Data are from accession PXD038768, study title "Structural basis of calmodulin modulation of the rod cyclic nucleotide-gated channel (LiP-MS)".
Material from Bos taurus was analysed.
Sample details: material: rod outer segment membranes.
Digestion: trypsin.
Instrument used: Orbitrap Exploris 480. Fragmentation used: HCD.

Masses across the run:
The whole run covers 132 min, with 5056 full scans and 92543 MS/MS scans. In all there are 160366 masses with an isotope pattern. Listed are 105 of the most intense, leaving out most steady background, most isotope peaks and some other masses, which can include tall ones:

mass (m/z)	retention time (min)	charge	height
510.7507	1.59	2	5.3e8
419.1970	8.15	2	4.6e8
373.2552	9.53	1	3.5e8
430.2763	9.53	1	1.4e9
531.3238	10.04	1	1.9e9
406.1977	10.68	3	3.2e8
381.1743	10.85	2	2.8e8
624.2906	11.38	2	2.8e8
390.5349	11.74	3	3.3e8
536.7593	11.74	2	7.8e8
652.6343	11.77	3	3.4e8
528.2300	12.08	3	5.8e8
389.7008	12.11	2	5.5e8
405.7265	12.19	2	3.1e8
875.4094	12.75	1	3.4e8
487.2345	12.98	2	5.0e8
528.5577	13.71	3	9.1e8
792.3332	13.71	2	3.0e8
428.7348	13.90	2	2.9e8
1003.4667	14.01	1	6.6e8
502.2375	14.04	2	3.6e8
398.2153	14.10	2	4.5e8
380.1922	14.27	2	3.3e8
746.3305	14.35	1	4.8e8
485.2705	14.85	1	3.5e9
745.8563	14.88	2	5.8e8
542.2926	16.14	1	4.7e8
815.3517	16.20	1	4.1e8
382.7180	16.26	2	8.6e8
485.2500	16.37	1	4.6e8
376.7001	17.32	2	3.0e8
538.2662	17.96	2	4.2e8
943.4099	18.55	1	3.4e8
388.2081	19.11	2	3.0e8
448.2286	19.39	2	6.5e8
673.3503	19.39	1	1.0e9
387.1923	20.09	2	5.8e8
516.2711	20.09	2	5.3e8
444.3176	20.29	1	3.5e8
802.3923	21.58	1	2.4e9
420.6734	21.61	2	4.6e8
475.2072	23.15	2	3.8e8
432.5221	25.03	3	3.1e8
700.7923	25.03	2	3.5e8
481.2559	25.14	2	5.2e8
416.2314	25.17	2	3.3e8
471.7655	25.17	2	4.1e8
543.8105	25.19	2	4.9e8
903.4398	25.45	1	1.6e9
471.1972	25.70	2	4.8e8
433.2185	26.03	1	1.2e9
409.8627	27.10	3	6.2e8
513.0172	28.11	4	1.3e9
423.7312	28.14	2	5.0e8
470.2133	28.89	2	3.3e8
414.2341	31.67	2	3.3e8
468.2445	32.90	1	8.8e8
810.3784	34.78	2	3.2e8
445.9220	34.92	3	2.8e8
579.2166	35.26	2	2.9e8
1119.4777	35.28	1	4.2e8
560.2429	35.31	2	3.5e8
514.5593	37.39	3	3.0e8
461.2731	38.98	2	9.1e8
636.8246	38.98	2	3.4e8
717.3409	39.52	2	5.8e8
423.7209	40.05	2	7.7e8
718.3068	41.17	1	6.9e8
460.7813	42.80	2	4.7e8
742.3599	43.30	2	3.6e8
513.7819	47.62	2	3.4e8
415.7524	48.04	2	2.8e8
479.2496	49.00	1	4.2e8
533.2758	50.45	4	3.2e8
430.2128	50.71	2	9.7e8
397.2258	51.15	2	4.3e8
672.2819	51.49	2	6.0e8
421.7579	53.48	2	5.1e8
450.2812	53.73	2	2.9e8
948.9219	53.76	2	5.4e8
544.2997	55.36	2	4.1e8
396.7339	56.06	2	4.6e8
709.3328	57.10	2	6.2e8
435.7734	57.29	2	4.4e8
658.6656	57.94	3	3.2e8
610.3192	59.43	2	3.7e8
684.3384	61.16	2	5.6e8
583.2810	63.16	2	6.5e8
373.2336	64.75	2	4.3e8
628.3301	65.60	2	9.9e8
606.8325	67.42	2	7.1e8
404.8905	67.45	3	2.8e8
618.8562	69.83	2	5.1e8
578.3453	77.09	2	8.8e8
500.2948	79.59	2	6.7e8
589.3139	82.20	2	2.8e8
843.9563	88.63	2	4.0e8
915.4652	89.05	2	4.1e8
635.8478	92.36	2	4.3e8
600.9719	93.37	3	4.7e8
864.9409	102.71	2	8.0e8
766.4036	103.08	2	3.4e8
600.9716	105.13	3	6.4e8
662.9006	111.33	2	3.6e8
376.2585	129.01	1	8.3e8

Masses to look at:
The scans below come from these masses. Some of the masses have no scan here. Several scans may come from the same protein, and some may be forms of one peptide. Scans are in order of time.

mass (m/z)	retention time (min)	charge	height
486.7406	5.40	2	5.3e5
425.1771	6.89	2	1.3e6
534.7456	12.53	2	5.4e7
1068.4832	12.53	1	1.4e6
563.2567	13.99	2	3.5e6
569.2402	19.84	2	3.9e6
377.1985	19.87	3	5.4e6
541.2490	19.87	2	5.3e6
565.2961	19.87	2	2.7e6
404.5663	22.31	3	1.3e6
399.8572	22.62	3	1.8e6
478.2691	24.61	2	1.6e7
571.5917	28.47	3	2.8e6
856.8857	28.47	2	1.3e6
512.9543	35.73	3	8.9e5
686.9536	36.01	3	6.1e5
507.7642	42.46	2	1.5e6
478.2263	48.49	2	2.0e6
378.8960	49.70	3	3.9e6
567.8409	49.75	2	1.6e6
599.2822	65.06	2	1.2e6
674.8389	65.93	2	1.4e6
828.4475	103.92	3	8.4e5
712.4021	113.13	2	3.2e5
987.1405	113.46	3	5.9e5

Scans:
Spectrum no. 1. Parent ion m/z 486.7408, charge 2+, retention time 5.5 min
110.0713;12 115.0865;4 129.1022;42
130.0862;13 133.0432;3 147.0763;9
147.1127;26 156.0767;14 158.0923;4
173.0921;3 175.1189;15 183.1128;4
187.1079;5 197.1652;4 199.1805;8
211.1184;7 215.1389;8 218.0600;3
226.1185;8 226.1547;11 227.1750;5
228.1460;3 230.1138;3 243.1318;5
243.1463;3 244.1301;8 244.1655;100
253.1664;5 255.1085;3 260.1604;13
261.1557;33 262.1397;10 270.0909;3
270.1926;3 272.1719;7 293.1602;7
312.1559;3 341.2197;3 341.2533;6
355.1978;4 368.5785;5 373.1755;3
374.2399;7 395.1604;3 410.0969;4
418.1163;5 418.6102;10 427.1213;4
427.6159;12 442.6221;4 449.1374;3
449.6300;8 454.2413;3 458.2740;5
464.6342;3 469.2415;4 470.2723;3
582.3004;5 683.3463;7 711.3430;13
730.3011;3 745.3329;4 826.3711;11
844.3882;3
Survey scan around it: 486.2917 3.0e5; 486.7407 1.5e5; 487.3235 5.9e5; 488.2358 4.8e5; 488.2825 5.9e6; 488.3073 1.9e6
Candidate sequences:
- ARPEAGEDK (very strong)
From: DnaJ homolog subfamily A member 3, mitochondrial (DNAJA3, A0AAA9U0R9)
Peak identities:
- y1-H2O, 129.1022
- y1-NH3, 130.0862
- y1, 147.1127
- b2-NH3, 211.1184
- b2, 228.1460
- y2-H2O, 244.1301
- y2, 262.1397
- y7++, 373.1755
- b4, 454.2413
- b6, 582.3004
- a7, 683.3463
- b7, 711.3430
- y7, 745.3329
- b8, 826.3711

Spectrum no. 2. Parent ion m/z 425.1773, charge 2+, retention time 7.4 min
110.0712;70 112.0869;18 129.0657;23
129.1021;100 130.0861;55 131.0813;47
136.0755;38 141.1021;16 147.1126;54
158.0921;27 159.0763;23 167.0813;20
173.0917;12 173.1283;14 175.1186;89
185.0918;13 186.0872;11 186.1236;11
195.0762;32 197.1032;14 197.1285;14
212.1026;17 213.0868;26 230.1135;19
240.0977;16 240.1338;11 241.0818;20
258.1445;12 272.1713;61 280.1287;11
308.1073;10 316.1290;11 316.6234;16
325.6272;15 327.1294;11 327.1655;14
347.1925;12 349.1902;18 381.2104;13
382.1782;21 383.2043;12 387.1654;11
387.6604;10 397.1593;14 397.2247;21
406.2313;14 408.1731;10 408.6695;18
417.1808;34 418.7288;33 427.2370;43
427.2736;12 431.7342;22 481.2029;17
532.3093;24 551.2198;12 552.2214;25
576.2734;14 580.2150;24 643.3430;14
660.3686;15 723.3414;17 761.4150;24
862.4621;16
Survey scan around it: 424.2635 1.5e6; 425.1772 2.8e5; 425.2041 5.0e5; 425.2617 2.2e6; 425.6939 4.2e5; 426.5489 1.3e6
Candidate sequences: not identified

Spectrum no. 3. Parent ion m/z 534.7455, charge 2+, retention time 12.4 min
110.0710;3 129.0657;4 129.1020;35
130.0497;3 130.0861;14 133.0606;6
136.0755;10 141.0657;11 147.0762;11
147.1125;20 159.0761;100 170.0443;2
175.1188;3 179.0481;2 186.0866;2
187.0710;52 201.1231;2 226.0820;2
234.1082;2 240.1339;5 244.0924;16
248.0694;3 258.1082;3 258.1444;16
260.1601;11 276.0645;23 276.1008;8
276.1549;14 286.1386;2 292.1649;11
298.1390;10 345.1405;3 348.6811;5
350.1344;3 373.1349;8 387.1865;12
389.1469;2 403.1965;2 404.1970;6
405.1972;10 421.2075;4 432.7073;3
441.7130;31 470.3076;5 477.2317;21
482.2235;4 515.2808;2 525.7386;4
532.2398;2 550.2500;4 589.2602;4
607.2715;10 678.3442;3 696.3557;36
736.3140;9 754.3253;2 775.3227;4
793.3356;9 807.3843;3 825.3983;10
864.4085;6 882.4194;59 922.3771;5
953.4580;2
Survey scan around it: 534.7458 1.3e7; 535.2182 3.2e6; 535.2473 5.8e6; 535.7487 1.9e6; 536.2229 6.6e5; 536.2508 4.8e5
Candidate sequences:
- DAGEYKEEK (very strong)
From: S-arrestin (SAG, P08168)
Peak identities:
- int AG, 129.0657
- y1-H2O, 129.1020
- y1-NH3, 130.0861
- imm(Y), 136.0755
- y1, 147.1125
- a2, 159.0761
- b2, 187.0710
- b3-H2O, 226.0820
- b3, 244.0924
- int AGE, 258.1082
- y2-H2O, 258.1444
- y2, 276.1549
- int YK, 292.1649
- a4, 345.1405
- y5++, 348.6811
- int GEY, 350.1344
- b4, 373.1349
- y3-H2O, 387.1865
- int EYK-H2O, 403.1965
- y6-H2O++, 404.1970
- y3, 405.1972
- int EYK, 421.2075
- y7-H2O++, 432.7073
- y7++, 441.7130
- y8++, 477.2317
- y4-H2O, 515.2808
- parent-H2O++, 525.7386
- int EYKE, 550.2500
- y5-H2O, 678.3442
- y5, 696.3557
- b7-H2O, 775.3227
- b7, 793.3356
- y6-H2O, 807.3843
- y6, 825.3983
- y7-H2O, 864.4085
- y7, 882.4194
- b8, 922.3771
- y8, 953.4580

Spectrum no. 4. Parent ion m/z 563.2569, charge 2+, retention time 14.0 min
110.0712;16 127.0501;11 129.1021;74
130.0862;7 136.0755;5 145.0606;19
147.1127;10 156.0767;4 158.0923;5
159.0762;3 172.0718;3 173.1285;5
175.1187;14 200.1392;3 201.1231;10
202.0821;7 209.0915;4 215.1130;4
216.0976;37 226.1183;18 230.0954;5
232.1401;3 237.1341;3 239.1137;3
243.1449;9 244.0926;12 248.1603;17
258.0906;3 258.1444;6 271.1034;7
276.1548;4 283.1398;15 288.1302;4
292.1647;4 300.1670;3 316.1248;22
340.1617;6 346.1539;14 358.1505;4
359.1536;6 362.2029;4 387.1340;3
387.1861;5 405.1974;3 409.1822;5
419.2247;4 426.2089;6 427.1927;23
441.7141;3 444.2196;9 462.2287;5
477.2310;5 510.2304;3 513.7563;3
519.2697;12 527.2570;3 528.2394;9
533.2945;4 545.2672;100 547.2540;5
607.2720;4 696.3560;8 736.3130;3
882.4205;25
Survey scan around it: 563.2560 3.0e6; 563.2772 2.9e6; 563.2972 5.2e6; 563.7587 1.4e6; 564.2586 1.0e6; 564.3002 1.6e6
Compared with scan 3, this peptide measures about 57.02 Da heavier. Shared peaks include scan 3's y1, y2, y3, y5, y7, y7++ and y8++. Shifted by that mass: scan 3's b2 to 244.0926.
Candidate sequences:
- (cam)-DAGEYKEEK (weak)
- D(cam)AGEYKEEK (very weak)
Localization is not certain.
From: S-arrestin (SAG, P08168)
Peak identities under the best match:
- y1-H2O, 129.1021
- y1-NH3, 130.0862
- imm(Y), 136.0755
- a1, 145.0606
- y1, 147.1127
- a2, 216.0976
- b2, 244.0926
- y2-H2O, 258.1444
- y2, 276.1548
- y3-H2O, 387.1861
- y3, 405.1974
- y7++, 441.7141
- y8++, 477.2310
- y4, 533.2945
- y5, 696.3560
- y7, 882.4205

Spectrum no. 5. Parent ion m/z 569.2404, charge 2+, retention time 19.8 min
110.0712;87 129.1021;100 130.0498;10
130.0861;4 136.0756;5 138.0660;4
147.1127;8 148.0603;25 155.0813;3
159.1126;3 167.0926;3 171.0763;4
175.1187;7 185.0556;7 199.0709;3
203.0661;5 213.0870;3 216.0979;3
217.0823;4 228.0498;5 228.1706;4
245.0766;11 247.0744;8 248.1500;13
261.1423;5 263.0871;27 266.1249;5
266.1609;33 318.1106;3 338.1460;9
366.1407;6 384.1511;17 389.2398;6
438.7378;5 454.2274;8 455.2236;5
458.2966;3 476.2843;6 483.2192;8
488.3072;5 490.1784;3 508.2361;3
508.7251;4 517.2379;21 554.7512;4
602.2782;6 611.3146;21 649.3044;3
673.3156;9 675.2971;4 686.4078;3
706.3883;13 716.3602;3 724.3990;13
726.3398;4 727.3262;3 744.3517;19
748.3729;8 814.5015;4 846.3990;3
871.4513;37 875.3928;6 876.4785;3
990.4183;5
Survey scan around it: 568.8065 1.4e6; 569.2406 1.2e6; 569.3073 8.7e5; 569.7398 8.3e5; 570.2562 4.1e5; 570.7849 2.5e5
Candidate sequences:
- KTDQEAAMDE (very strong)
From: S-arrestin (SAG, P08168)
Peak identities:
- y1-H2O, 130.0498
- y1, 148.0603
- y2-H2O, 245.0766
- y2, 263.0871
- b4-H2O, 455.2236
- b5, 602.2782
- b6, 673.3156
- a7, 716.3602
- b7-H2O, 726.3398
- b7-NH3, 727.3262
- b7, 744.3517
- b8, 875.3928
- b9, 990.4183

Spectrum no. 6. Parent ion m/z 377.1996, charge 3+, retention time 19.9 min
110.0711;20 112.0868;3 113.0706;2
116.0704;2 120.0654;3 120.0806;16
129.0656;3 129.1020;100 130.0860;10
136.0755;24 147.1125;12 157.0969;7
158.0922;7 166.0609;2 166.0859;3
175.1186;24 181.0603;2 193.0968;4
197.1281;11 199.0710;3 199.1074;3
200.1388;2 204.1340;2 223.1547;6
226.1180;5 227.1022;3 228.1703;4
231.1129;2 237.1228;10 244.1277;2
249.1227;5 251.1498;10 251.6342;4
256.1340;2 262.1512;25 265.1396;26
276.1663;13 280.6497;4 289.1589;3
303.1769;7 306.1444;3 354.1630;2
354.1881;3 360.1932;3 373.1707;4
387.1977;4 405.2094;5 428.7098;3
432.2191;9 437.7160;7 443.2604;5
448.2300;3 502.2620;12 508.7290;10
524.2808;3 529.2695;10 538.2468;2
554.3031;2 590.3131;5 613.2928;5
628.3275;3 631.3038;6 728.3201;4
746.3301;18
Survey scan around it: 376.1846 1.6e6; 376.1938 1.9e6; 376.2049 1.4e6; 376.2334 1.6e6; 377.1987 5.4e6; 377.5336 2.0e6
Candidate sequences:
- GVVKDEPETR (very strong)
From: Tyrosine-protein kinase receptor (IGF1R, A0A3Q1NB49)
Peak identities:
- imm(R-NH3), 112.0868
- a2, 129.1020
- b2, 157.0969
- y1-NH3, 158.0922
- y1, 175.1186
- int EP-CO, 199.1074
- int EP, 227.1022
- a3, 228.1703
- int KD, 244.1277
- y4++, 251.6342
- y2, 276.1663
- b7-H2O++, 354.1881
- int KDE, 373.1707
- y3-H2O, 387.1977
- y3, 405.2094
- y7-H2O++, 428.7098
- y7++, 437.7160
- y4, 502.2620
- y5-H2O, 613.2928
- b6, 628.3275
- y5, 631.3038
- y6-H2O, 728.3201
- y6, 746.3301

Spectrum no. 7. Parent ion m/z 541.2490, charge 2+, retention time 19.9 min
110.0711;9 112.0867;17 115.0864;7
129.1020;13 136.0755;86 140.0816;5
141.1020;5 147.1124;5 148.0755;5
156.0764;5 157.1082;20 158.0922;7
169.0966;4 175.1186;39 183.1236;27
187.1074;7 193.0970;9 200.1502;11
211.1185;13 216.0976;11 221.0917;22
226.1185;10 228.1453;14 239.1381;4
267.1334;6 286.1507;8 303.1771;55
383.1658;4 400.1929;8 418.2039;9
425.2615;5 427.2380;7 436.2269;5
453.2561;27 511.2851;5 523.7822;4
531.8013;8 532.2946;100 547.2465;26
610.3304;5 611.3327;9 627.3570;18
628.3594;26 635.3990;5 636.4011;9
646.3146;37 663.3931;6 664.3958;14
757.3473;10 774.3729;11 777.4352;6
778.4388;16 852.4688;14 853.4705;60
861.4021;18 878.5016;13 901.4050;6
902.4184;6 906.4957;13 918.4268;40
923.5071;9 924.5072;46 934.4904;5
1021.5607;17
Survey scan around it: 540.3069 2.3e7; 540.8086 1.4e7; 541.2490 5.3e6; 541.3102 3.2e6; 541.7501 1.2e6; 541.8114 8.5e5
Candidate sequences:
- YGSQVEDQR (very strong)
From: Tyrosine-protein kinase receptor (IGF1R, A0A3Q1NB49)
Peak identities:
- imm(R-NH3), 112.0867
- imm(Y), 136.0755
- y1-H2O, 157.1082
- y1-NH3, 158.0922
- y1, 175.1186
- a2, 193.0970
- b2, 221.0917
- y2-NH3, 286.1507
- y2, 303.1771
- y3-H2O, 400.1929
- y3, 418.2039
- y4, 547.2465
- y5, 646.3146
- y6-NH3, 757.3473
- y6, 774.3729
- y7, 861.4021
- y8-NH3, 901.4050
- y8, 918.4268

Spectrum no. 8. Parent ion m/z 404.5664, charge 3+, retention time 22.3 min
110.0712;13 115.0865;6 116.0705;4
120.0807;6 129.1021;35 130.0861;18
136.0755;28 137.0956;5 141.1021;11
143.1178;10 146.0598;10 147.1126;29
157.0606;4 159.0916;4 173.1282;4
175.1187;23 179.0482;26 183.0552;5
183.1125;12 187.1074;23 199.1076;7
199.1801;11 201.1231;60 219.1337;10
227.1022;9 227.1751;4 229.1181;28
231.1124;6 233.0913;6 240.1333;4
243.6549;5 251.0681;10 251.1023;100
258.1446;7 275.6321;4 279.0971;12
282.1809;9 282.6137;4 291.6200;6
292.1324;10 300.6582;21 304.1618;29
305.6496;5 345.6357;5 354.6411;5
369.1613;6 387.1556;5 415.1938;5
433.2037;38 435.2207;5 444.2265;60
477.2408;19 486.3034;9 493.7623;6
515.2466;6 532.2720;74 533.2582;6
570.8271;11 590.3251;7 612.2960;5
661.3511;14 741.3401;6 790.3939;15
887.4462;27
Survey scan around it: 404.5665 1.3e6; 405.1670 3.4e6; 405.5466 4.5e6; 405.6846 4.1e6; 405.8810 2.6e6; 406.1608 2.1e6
Candidate sequences:
- AGKRPSEPTLR (weak)
From: NADH dehydrogenase [ubiquinone] 1 beta subcomplex subunit 11, mitochondrial (NDUFB11, Q8HXG5), if the peptide is right
Peak identities:
- b3-H2O++, 120.0807
- y1, 175.1187
- b3-NH3, 240.1333
- y4++, 243.6549
- y4, 486.3034
- y10++, 570.8271

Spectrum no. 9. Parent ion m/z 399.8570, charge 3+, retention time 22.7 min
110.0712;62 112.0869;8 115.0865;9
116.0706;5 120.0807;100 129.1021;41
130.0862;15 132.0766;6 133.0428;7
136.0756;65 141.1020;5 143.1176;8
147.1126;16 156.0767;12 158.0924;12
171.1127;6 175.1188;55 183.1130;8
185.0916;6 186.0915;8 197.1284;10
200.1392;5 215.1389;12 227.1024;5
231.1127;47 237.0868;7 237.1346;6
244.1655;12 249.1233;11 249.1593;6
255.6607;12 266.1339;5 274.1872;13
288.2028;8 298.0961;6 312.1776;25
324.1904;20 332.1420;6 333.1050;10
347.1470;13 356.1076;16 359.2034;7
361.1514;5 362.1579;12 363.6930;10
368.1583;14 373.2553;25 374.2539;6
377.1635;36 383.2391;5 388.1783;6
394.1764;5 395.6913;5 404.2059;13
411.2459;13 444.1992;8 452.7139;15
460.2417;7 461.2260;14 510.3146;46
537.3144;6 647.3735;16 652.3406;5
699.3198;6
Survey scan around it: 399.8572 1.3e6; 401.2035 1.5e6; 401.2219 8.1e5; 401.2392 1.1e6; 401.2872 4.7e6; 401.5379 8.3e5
Candidate sequences:
- EFNC(cam)HHVVR (very strong)
From: Tyrosine-protein kinase receptor (IGF1R, A0A3Q1NB49)
Peak identities:
- imm(H), 110.0712
- imm(R-NH3), 112.0869
- imm(F), 120.0807
- imm(C(cam)), 133.0428
- y1-NH3, 158.0924
- y1, 175.1188
- int HV, 237.1346
- a2, 249.1233
- y4++, 255.6607
- y2, 274.1872
- int C(cam)H, 298.0961
- y5++, 324.1904
- y3, 373.2553
- y6-NH3++, 395.6913
- y6++, 404.2059
- y7-NH3++, 452.7139
- y7++, 461.2260
- y4, 510.3146
- y5, 647.3735

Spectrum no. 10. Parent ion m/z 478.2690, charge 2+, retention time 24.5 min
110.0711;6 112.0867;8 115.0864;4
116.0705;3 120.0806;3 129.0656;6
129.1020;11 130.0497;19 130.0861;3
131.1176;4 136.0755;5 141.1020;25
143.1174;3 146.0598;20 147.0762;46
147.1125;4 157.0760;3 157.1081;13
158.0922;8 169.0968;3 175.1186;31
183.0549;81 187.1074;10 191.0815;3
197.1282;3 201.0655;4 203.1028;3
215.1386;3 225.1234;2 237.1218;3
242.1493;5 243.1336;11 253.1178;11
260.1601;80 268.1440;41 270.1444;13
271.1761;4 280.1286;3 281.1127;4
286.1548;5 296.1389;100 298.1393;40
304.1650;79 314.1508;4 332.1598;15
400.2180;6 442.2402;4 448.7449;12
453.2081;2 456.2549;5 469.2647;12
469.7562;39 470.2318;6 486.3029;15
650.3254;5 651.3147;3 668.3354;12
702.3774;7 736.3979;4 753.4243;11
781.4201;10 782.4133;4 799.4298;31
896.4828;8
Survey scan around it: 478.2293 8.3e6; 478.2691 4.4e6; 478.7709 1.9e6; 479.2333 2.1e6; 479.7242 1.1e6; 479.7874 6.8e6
Candidate sequences:
- RPSEPTLR (very strong)
From: NADH dehydrogenase [ubiquinone] 1 beta subcomplex subunit 11, mitochondrial (NDUFB11, Q8HXG5)
Peak identities:
- imm(R-NH3), 112.0867
- y1-H2O, 157.1081
- y1-NH3, 158.0922
- y1, 175.1186
- y2-NH3, 271.1761
- y7++, 400.2180
- a4, 442.2402
- b4-NH3, 453.2081
- parent-H2O++, 469.2647
- parent-NH3++, 469.7562
- b4, 470.2318
- y4, 486.3029
- b6-H2O, 650.3254
- b6-NH3, 651.3147
- b6, 668.3354
- y6, 702.3774
- a7, 753.4243
- b7, 781.4201
- y7, 799.4298

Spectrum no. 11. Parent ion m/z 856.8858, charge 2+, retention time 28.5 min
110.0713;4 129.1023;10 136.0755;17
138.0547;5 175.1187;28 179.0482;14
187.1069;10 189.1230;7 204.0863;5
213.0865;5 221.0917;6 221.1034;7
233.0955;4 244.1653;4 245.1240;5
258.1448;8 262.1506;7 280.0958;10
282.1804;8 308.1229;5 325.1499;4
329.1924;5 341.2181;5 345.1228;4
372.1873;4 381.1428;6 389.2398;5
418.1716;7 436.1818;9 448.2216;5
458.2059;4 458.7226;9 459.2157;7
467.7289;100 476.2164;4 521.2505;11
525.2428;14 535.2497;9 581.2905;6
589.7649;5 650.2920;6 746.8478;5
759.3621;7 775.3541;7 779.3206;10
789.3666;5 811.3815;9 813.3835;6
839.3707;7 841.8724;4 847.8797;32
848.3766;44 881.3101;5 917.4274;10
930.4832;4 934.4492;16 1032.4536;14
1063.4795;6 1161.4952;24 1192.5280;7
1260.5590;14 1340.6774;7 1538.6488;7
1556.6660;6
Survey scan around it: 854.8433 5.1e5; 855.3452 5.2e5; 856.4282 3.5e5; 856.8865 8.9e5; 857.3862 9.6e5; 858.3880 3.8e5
Compared with scan 7, this peptide measures about 631.27 Da heavier. The peaks in common include that scan's b2 and y1. Moved by the same mass: scan 7's y2 to 934.4492 (y7 here).
Candidate sequences:
- YGSQVEDQREC(cam)VSR (very strong)
From: Tyrosine-protein kinase receptor (IGF1R, A0A3Q1NB49)
Peak identities:
- imm(Y), 136.0755
- y1, 175.1187
- int VS, 187.1069
- b2, 221.0917
- y2-NH3, 245.1240
- y2, 262.1506
- b3, 308.1229
- int GSQV, 372.1873
- b4-H2O, 418.1716
- b4, 436.1818
- y7-H2O++, 458.7226
- y7-NH3++, 459.2157
- y7++, 467.7289
- y4, 521.2505
- y8++, 525.2428
- b5, 535.2497
- y9++, 589.7649
- y5, 650.2920
- y12++, 746.8478
- y13++, 775.3541
- b7, 779.3206
- y6-NH3, 789.3666
- parent-H2O++, 847.8797
- parent-NH3++, 848.3766
- y7-NH3, 917.4274
- y7, 934.4492
- y8-NH3, 1032.4536
- b9, 1063.4795
- y9-NH3, 1161.4952
- b10, 1192.5280
- y10-NH3, 1260.5590
- b13, 1538.6488

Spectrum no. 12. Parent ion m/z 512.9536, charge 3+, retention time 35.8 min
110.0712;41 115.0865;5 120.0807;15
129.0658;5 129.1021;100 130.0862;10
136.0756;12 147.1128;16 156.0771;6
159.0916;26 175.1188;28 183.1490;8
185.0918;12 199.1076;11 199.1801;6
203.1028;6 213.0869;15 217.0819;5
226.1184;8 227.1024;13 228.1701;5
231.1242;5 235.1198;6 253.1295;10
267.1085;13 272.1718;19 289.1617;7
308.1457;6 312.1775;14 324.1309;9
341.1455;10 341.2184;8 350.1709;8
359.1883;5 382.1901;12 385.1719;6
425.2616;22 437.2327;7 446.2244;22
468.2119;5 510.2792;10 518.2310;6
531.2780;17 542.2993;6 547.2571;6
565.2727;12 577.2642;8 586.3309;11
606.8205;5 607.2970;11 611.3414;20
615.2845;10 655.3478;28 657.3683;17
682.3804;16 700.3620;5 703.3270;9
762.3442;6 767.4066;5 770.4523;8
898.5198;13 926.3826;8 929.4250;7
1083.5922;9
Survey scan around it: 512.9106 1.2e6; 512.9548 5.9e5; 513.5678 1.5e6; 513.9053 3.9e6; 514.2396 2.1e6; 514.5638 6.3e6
Candidate sequences:
- KVPENAGALAGKEPR (very strong)
From: Protein FAM234A (FAM234A, Q2HJE5)
Peak identities:
- y1, 175.1188
- b2, 228.1701
- y2, 272.1718
- int PEN, 341.1455
- y13+++, 437.2327
- y11++, 542.2993
- y5, 586.3309
- y12++, 606.8205
- y13++, 655.3478
- y6, 657.3683
- b8, 767.4066
- y7, 770.4523
- y11, 1083.5922

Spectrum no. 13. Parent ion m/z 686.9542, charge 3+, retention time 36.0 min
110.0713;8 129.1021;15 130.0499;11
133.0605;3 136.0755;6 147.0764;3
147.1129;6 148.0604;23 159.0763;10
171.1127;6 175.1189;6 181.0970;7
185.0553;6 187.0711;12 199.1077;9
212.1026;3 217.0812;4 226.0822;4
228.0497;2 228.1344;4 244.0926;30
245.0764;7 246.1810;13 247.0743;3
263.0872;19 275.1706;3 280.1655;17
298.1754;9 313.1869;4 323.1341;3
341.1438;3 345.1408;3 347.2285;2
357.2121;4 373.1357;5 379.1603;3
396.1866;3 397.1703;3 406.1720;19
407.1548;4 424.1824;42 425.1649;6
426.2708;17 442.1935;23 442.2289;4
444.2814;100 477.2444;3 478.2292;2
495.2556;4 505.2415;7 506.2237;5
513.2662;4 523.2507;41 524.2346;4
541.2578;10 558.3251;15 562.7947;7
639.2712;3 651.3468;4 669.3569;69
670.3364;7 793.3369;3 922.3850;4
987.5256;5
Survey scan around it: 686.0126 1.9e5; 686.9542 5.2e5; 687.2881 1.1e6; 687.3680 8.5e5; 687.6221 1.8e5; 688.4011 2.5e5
Against scan 3, the neutral mass is about 990.36 Da heavier. Shared peaks include that scan's b2, b3, b4, b7 and b8.
Candidate sequences:
- DAGEYKEEKTDQEAAMDE (strong)
From: S-arrestin (SAG, P08168)
Peak identities:
- y1-H2O, 130.0499
- imm(Y), 136.0755
- y1, 148.0604
- a2, 159.0763
- b2, 187.0711
- b3-H2O, 226.0822
- b3, 244.0926
- y2-H2O, 245.0764
- y2, 263.0872
- a4, 345.1408
- b4, 373.1357
- b7++, 397.1703
- b7, 793.3369
- b8, 922.3850

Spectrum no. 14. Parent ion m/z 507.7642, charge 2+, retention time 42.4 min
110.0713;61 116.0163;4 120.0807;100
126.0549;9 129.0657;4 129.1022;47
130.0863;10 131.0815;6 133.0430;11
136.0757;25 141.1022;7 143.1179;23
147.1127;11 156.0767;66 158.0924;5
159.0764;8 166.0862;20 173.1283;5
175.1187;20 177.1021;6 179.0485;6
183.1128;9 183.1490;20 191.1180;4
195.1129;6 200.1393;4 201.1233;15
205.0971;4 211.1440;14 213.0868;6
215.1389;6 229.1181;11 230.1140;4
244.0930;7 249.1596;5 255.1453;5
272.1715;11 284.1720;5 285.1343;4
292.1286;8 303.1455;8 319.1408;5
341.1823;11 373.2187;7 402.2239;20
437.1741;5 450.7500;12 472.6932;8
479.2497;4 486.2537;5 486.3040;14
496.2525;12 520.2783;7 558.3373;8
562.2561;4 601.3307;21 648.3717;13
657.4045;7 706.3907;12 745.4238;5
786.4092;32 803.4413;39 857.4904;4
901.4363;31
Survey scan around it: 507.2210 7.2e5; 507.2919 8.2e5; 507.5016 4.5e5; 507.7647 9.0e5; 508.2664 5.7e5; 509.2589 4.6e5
Candidate sequences:
- LDGQDLTPR (very strong)
From: Protein FAM234A (FAM234A, Q2HJE5)
Peak identities:
- y1-NH3, 158.0924
- y1, 175.1187
- a2, 201.1233
- b2, 229.1181
- y2-NH3, 255.1453
- y2, 272.1715
- y3, 373.2187
- y4, 486.3040
- y5, 601.3307
- y7, 786.4092
- y8, 901.4363

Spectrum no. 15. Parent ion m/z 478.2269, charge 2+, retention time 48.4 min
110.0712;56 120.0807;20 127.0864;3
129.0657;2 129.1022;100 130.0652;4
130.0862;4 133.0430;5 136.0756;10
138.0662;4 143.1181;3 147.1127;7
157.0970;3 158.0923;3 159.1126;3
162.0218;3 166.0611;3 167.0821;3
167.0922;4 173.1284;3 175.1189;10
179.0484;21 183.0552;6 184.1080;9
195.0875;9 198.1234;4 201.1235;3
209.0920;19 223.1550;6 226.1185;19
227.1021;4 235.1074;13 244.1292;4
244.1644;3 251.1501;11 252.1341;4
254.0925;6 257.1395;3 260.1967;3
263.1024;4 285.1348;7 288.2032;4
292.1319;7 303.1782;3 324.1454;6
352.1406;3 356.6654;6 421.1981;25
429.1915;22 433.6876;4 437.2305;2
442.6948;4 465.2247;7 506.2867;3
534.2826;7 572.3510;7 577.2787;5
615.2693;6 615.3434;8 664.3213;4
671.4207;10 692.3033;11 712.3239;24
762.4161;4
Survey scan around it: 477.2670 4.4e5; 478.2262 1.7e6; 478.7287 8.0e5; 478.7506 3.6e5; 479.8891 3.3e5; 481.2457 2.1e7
Candidate sequences:
- DKPWHIC(cam) (very strong)
From: ADP-ribosylation factor-like protein 6 (ARL6, Q0IIM2)
Peak identities:
- imm(H), 110.0712
- imm(C(cam)), 133.0430
- y1, 179.0484
- b2-H2O, 226.1185
- b2-NH3, 227.1021
- b2, 244.1292
- y2, 292.1319
- y5++, 356.6654
- int PWH, 421.1981
- y3, 429.1915
- int WHI, 437.2305
- int PWHI, 534.2826
- y4, 615.2693
- b5, 664.3213
- y5, 712.3239

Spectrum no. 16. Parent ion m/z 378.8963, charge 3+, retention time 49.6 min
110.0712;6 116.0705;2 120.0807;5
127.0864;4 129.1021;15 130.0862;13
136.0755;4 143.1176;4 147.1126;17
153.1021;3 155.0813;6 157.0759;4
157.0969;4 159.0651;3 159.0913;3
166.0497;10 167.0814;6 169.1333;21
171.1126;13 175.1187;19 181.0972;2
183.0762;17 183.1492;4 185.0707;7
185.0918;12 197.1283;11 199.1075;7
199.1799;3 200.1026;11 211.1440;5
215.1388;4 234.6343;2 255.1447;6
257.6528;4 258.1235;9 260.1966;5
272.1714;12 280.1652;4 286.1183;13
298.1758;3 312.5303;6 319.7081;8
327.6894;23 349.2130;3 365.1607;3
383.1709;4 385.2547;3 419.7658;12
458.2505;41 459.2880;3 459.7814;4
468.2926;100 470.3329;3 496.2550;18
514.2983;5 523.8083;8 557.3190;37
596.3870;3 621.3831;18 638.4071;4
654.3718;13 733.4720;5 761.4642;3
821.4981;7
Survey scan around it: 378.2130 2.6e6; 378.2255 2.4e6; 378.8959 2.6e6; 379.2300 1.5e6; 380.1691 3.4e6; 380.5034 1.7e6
Candidate sequences:
- AQPSIPRPIR (strong)
From: C2CD2L protein (C2CD2L, A7Z071)
Peak identities:
- y1, 175.1187
- b2-NH3, 183.0762
- b2, 200.1026
- int PSI-H2O, 280.1652
- int PSI, 298.1758
- y8+++, 312.5303
- y5++, 319.7081
- y3, 385.2547
- y7++, 419.7658
- y8-H2O++, 459.2880
- y8-NH3++, 459.7814
- y8++, 468.2926
- y9-NH3++, 523.8083
- y5-NH3, 621.3831
- y5, 638.4071
- y7-NH3, 821.4981

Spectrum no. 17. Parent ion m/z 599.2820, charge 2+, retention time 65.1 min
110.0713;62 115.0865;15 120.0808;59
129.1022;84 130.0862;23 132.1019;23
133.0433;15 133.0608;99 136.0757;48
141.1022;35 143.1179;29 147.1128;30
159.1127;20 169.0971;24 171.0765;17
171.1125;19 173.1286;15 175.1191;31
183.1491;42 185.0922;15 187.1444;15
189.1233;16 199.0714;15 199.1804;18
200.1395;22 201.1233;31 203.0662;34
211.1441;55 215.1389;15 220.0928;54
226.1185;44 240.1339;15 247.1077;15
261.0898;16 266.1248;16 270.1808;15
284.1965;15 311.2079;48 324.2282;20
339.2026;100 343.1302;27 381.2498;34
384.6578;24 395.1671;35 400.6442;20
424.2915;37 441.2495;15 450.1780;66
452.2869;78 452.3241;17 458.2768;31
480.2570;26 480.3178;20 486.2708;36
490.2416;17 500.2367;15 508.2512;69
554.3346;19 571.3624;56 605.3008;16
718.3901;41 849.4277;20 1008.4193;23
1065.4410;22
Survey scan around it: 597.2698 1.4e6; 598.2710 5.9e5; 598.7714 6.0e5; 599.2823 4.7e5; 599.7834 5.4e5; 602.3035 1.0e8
Candidate sequences:
- EAHGLPIMESN (very strong)
From: NADH dehydrogenase [ubiquinone] 1 beta subcomplex subunit 11, mitochondrial (NDUFB11, Q8HXG5)
Peak identities:
- imm(H), 110.0713
- y1, 133.0608
- y2-NH3, 203.0662
- y2, 220.0928
- int AHG, 266.1248
- int LPI, 324.2282
- int GLPI, 381.2498
- b4, 395.1671
- a5, 480.2570
- b5-H2O, 490.2416
- b5, 508.2512
- b6, 605.3008
- b7, 718.3901
- b8, 849.4277

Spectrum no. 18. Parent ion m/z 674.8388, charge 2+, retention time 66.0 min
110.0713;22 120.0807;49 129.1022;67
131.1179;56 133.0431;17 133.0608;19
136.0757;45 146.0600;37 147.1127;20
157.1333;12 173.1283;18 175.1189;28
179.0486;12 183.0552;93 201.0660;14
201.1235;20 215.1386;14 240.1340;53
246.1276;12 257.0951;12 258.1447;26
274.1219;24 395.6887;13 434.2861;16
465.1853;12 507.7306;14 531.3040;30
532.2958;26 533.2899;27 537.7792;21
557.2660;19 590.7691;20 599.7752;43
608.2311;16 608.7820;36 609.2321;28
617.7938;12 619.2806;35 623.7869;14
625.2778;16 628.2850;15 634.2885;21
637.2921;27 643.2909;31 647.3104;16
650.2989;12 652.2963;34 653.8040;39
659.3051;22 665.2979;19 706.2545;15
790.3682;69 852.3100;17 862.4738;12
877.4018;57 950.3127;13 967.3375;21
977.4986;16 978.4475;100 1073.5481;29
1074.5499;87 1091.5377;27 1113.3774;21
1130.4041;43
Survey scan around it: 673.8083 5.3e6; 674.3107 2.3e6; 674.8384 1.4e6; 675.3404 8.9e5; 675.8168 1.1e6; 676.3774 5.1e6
Candidate sequences:
- GSIITSPC(cam)VVC(cam)R (very strong)
From: DnaJ homolog subfamily A member 3, mitochondrial (DNAJA3, A0AAA9U0R9)
Peak identities:
- imm(C(cam)), 133.0431
- y1, 175.1189
- b3-H2O, 240.1340
- b3, 258.1447
- y6++, 395.6887
- y4, 533.2899
- y6, 790.3682
- y7, 877.4018
- y8, 978.4475
- y9, 1091.5377

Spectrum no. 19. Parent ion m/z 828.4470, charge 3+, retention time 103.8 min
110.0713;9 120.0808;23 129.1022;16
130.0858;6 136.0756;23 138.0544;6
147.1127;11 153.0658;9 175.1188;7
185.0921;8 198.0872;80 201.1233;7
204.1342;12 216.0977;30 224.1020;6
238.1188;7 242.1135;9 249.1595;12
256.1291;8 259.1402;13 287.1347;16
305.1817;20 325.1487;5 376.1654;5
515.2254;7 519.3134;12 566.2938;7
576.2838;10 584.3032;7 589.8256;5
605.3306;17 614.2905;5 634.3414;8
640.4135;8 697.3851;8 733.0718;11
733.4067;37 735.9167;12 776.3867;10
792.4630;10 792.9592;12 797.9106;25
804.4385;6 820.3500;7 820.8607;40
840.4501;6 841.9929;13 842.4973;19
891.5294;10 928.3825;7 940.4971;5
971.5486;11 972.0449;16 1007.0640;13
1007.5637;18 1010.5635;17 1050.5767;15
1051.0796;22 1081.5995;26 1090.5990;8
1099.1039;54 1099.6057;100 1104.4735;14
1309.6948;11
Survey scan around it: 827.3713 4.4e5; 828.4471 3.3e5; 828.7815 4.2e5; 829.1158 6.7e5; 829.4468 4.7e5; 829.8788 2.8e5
Candidate sequences:
- GSAAPSAC(cam)VVLGRPGSLVAVDTLTGK (very strong)
From: Protein FAM234A (FAM234A, Q2HJE5)
Peak identities:
- y1-H2O, 129.1022
- y1-NH3, 130.0858
- y1, 147.1127
- b3-H2O, 198.0872
- y4-NH3++, 201.1233
- y2, 204.1342
- b3, 216.0977
- int PGS-H2O, 224.1020
- int APS-H2O, 238.1188
- int PGS, 242.1135
- int APS, 256.1291
- a4, 259.1402
- b4, 287.1347
- y3, 305.1817
- int PSAC(cam)V, 515.2254
- y5, 519.3134
- y6, 634.3414
- y7, 733.4067
- y15++, 735.9167
- y16++, 792.4630
- y16++ 13C, 792.9592
- y8, 804.4385
- b18++, 840.4501
- y17++, 841.9929
- y17++ 13C, 842.4973
- y18++, 891.5294
- y19++, 971.5486
- y19++ 13C, 972.0449
- y20++, 1007.0640
- y20++ 13C, 1007.5637
- y21++, 1050.5767
- y21++ 13C, 1051.0796
- y22-NH3++, 1090.5990
- y22++, 1099.1039
- y22++ 13C, 1099.6057

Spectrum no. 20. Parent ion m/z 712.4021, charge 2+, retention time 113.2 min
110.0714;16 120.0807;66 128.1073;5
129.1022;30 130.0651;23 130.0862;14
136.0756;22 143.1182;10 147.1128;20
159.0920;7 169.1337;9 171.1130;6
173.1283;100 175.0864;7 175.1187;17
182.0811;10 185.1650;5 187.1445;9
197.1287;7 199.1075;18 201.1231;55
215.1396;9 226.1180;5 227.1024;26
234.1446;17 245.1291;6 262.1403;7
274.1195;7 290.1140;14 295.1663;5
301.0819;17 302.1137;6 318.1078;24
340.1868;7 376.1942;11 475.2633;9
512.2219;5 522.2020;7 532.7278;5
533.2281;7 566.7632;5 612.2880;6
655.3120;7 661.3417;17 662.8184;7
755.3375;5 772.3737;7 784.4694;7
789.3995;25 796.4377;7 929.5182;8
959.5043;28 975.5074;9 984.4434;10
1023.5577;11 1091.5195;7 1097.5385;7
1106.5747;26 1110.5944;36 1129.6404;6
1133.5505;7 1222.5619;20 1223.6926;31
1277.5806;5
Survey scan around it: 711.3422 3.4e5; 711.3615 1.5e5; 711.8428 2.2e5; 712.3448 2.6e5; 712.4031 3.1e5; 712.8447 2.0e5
Candidate sequences:
- TVISNLRPFTLY (very strong)
From: Tyrosine-protein kinase receptor (IGF1R, A0A3Q1NB49)
Peak identities:
- imm(F), 120.0807
- imm(Y), 136.0756
- a2, 173.1283
- y1, 182.0811
- b2, 201.1231
- y2, 295.1663
- b7, 784.4694
- y6, 796.4377
- y8, 1023.5577
- y9, 1110.5944
- b10, 1129.6404
- y10, 1223.6926

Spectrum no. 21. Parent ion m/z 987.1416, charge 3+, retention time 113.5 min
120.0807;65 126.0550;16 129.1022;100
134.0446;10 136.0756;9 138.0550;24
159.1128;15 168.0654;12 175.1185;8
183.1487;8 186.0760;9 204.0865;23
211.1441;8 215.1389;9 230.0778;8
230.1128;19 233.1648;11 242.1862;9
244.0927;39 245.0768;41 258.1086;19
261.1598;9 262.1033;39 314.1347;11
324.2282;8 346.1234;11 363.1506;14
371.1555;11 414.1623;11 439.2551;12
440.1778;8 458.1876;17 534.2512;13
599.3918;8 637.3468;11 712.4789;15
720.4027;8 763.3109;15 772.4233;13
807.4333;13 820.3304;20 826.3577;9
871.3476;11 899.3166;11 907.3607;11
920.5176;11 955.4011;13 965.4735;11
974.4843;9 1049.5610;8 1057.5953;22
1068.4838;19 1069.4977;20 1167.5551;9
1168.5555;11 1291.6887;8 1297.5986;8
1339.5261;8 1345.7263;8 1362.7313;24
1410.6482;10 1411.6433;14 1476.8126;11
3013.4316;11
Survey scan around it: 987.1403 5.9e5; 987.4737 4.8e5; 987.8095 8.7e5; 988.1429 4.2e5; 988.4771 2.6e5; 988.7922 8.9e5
Candidate sequences: unidentified

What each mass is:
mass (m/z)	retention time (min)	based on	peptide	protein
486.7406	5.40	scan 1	ARPEAGEDK	DNAJA3
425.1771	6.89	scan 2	unknown	-
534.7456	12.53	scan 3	DAGEYKEEK	SAG
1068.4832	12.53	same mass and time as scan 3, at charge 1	DAGEYKEEK	SAG
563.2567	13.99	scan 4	(cam)-DAGEYKEEK (site uncertain)	SAG
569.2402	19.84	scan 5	KTDQEAAMDE	SAG
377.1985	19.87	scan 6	GVVKDEPETR	IGF1R
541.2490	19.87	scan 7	YGSQVEDQR	IGF1R
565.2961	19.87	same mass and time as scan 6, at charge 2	GVVKDEPETR	IGF1R
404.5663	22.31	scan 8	AGKRPSEPTLR (only a guess)	NDUFB11, if the peptide is right
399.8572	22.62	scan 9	EFNC(cam)HHVVR	IGF1R
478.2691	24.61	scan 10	RPSEPTLR	NDUFB11
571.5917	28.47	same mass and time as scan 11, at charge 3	YGSQVEDQREC(cam)VSR	IGF1R
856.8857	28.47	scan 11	YGSQVEDQREC(cam)VSR	IGF1R
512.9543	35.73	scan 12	KVPENAGALAGKEPR	FAM234A
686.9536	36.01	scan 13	DAGEYKEEKTDQEAAMDE	SAG
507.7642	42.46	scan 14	LDGQDLTPR	FAM234A
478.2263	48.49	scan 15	DKPWHIC(cam)	ARL6
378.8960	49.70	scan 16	AQPSIPRPIR	C2CD2L
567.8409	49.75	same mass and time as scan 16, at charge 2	AQPSIPRPIR	C2CD2L
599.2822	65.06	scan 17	EAHGLPIMESN	NDUFB11
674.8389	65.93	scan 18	GSIITSPC(cam)VVC(cam)R	DNAJA3
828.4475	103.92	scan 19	GSAAPSAC(cam)VVLGRPGSLVAVDTLTGK	FAM234A
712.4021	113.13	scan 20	TVISNLRPFTLY	IGF1R
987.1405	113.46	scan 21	unknown	-

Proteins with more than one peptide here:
- Scans 1 and 18: 2 peptides of DnaJ homolog subfamily A member 3, mitochondrial (DNAJA3, A0AAA9U0R9). These scans cover residues 282-293 and 459-467 of its 480 residues.
- Scans 3, 4, 5 and 13: 3 peptides of S-arrestin (SAG, P08168). These scans cover residues 387-404 of its 404 residues.
- Scans 6, 7, 9, 11 and 20: 5 peptides of Tyrosine-protein kinase receptor (IGF1R, A0A3Q1NB49). These scans cover residues 802-813, 883-896, 1034-1043 and 1070-1078 of its 1381 residues.
- Scans 10 and 17: 2 peptides of NADH dehydrogenase [ubiquinone] 1 beta subcomplex subunit 11, mitochondrial (NDUFB11, Q8HXG5). These scans cover residues 47-54 and 130-140 of its 154 residues. Scan 8 may belong here too.
- Scans 12, 14 and 19: 3 peptides of Protein FAM234A (FAM234A, Q2HJE5). These scans cover residues 20-34, 169-194 and 353-361 of its 552 residues.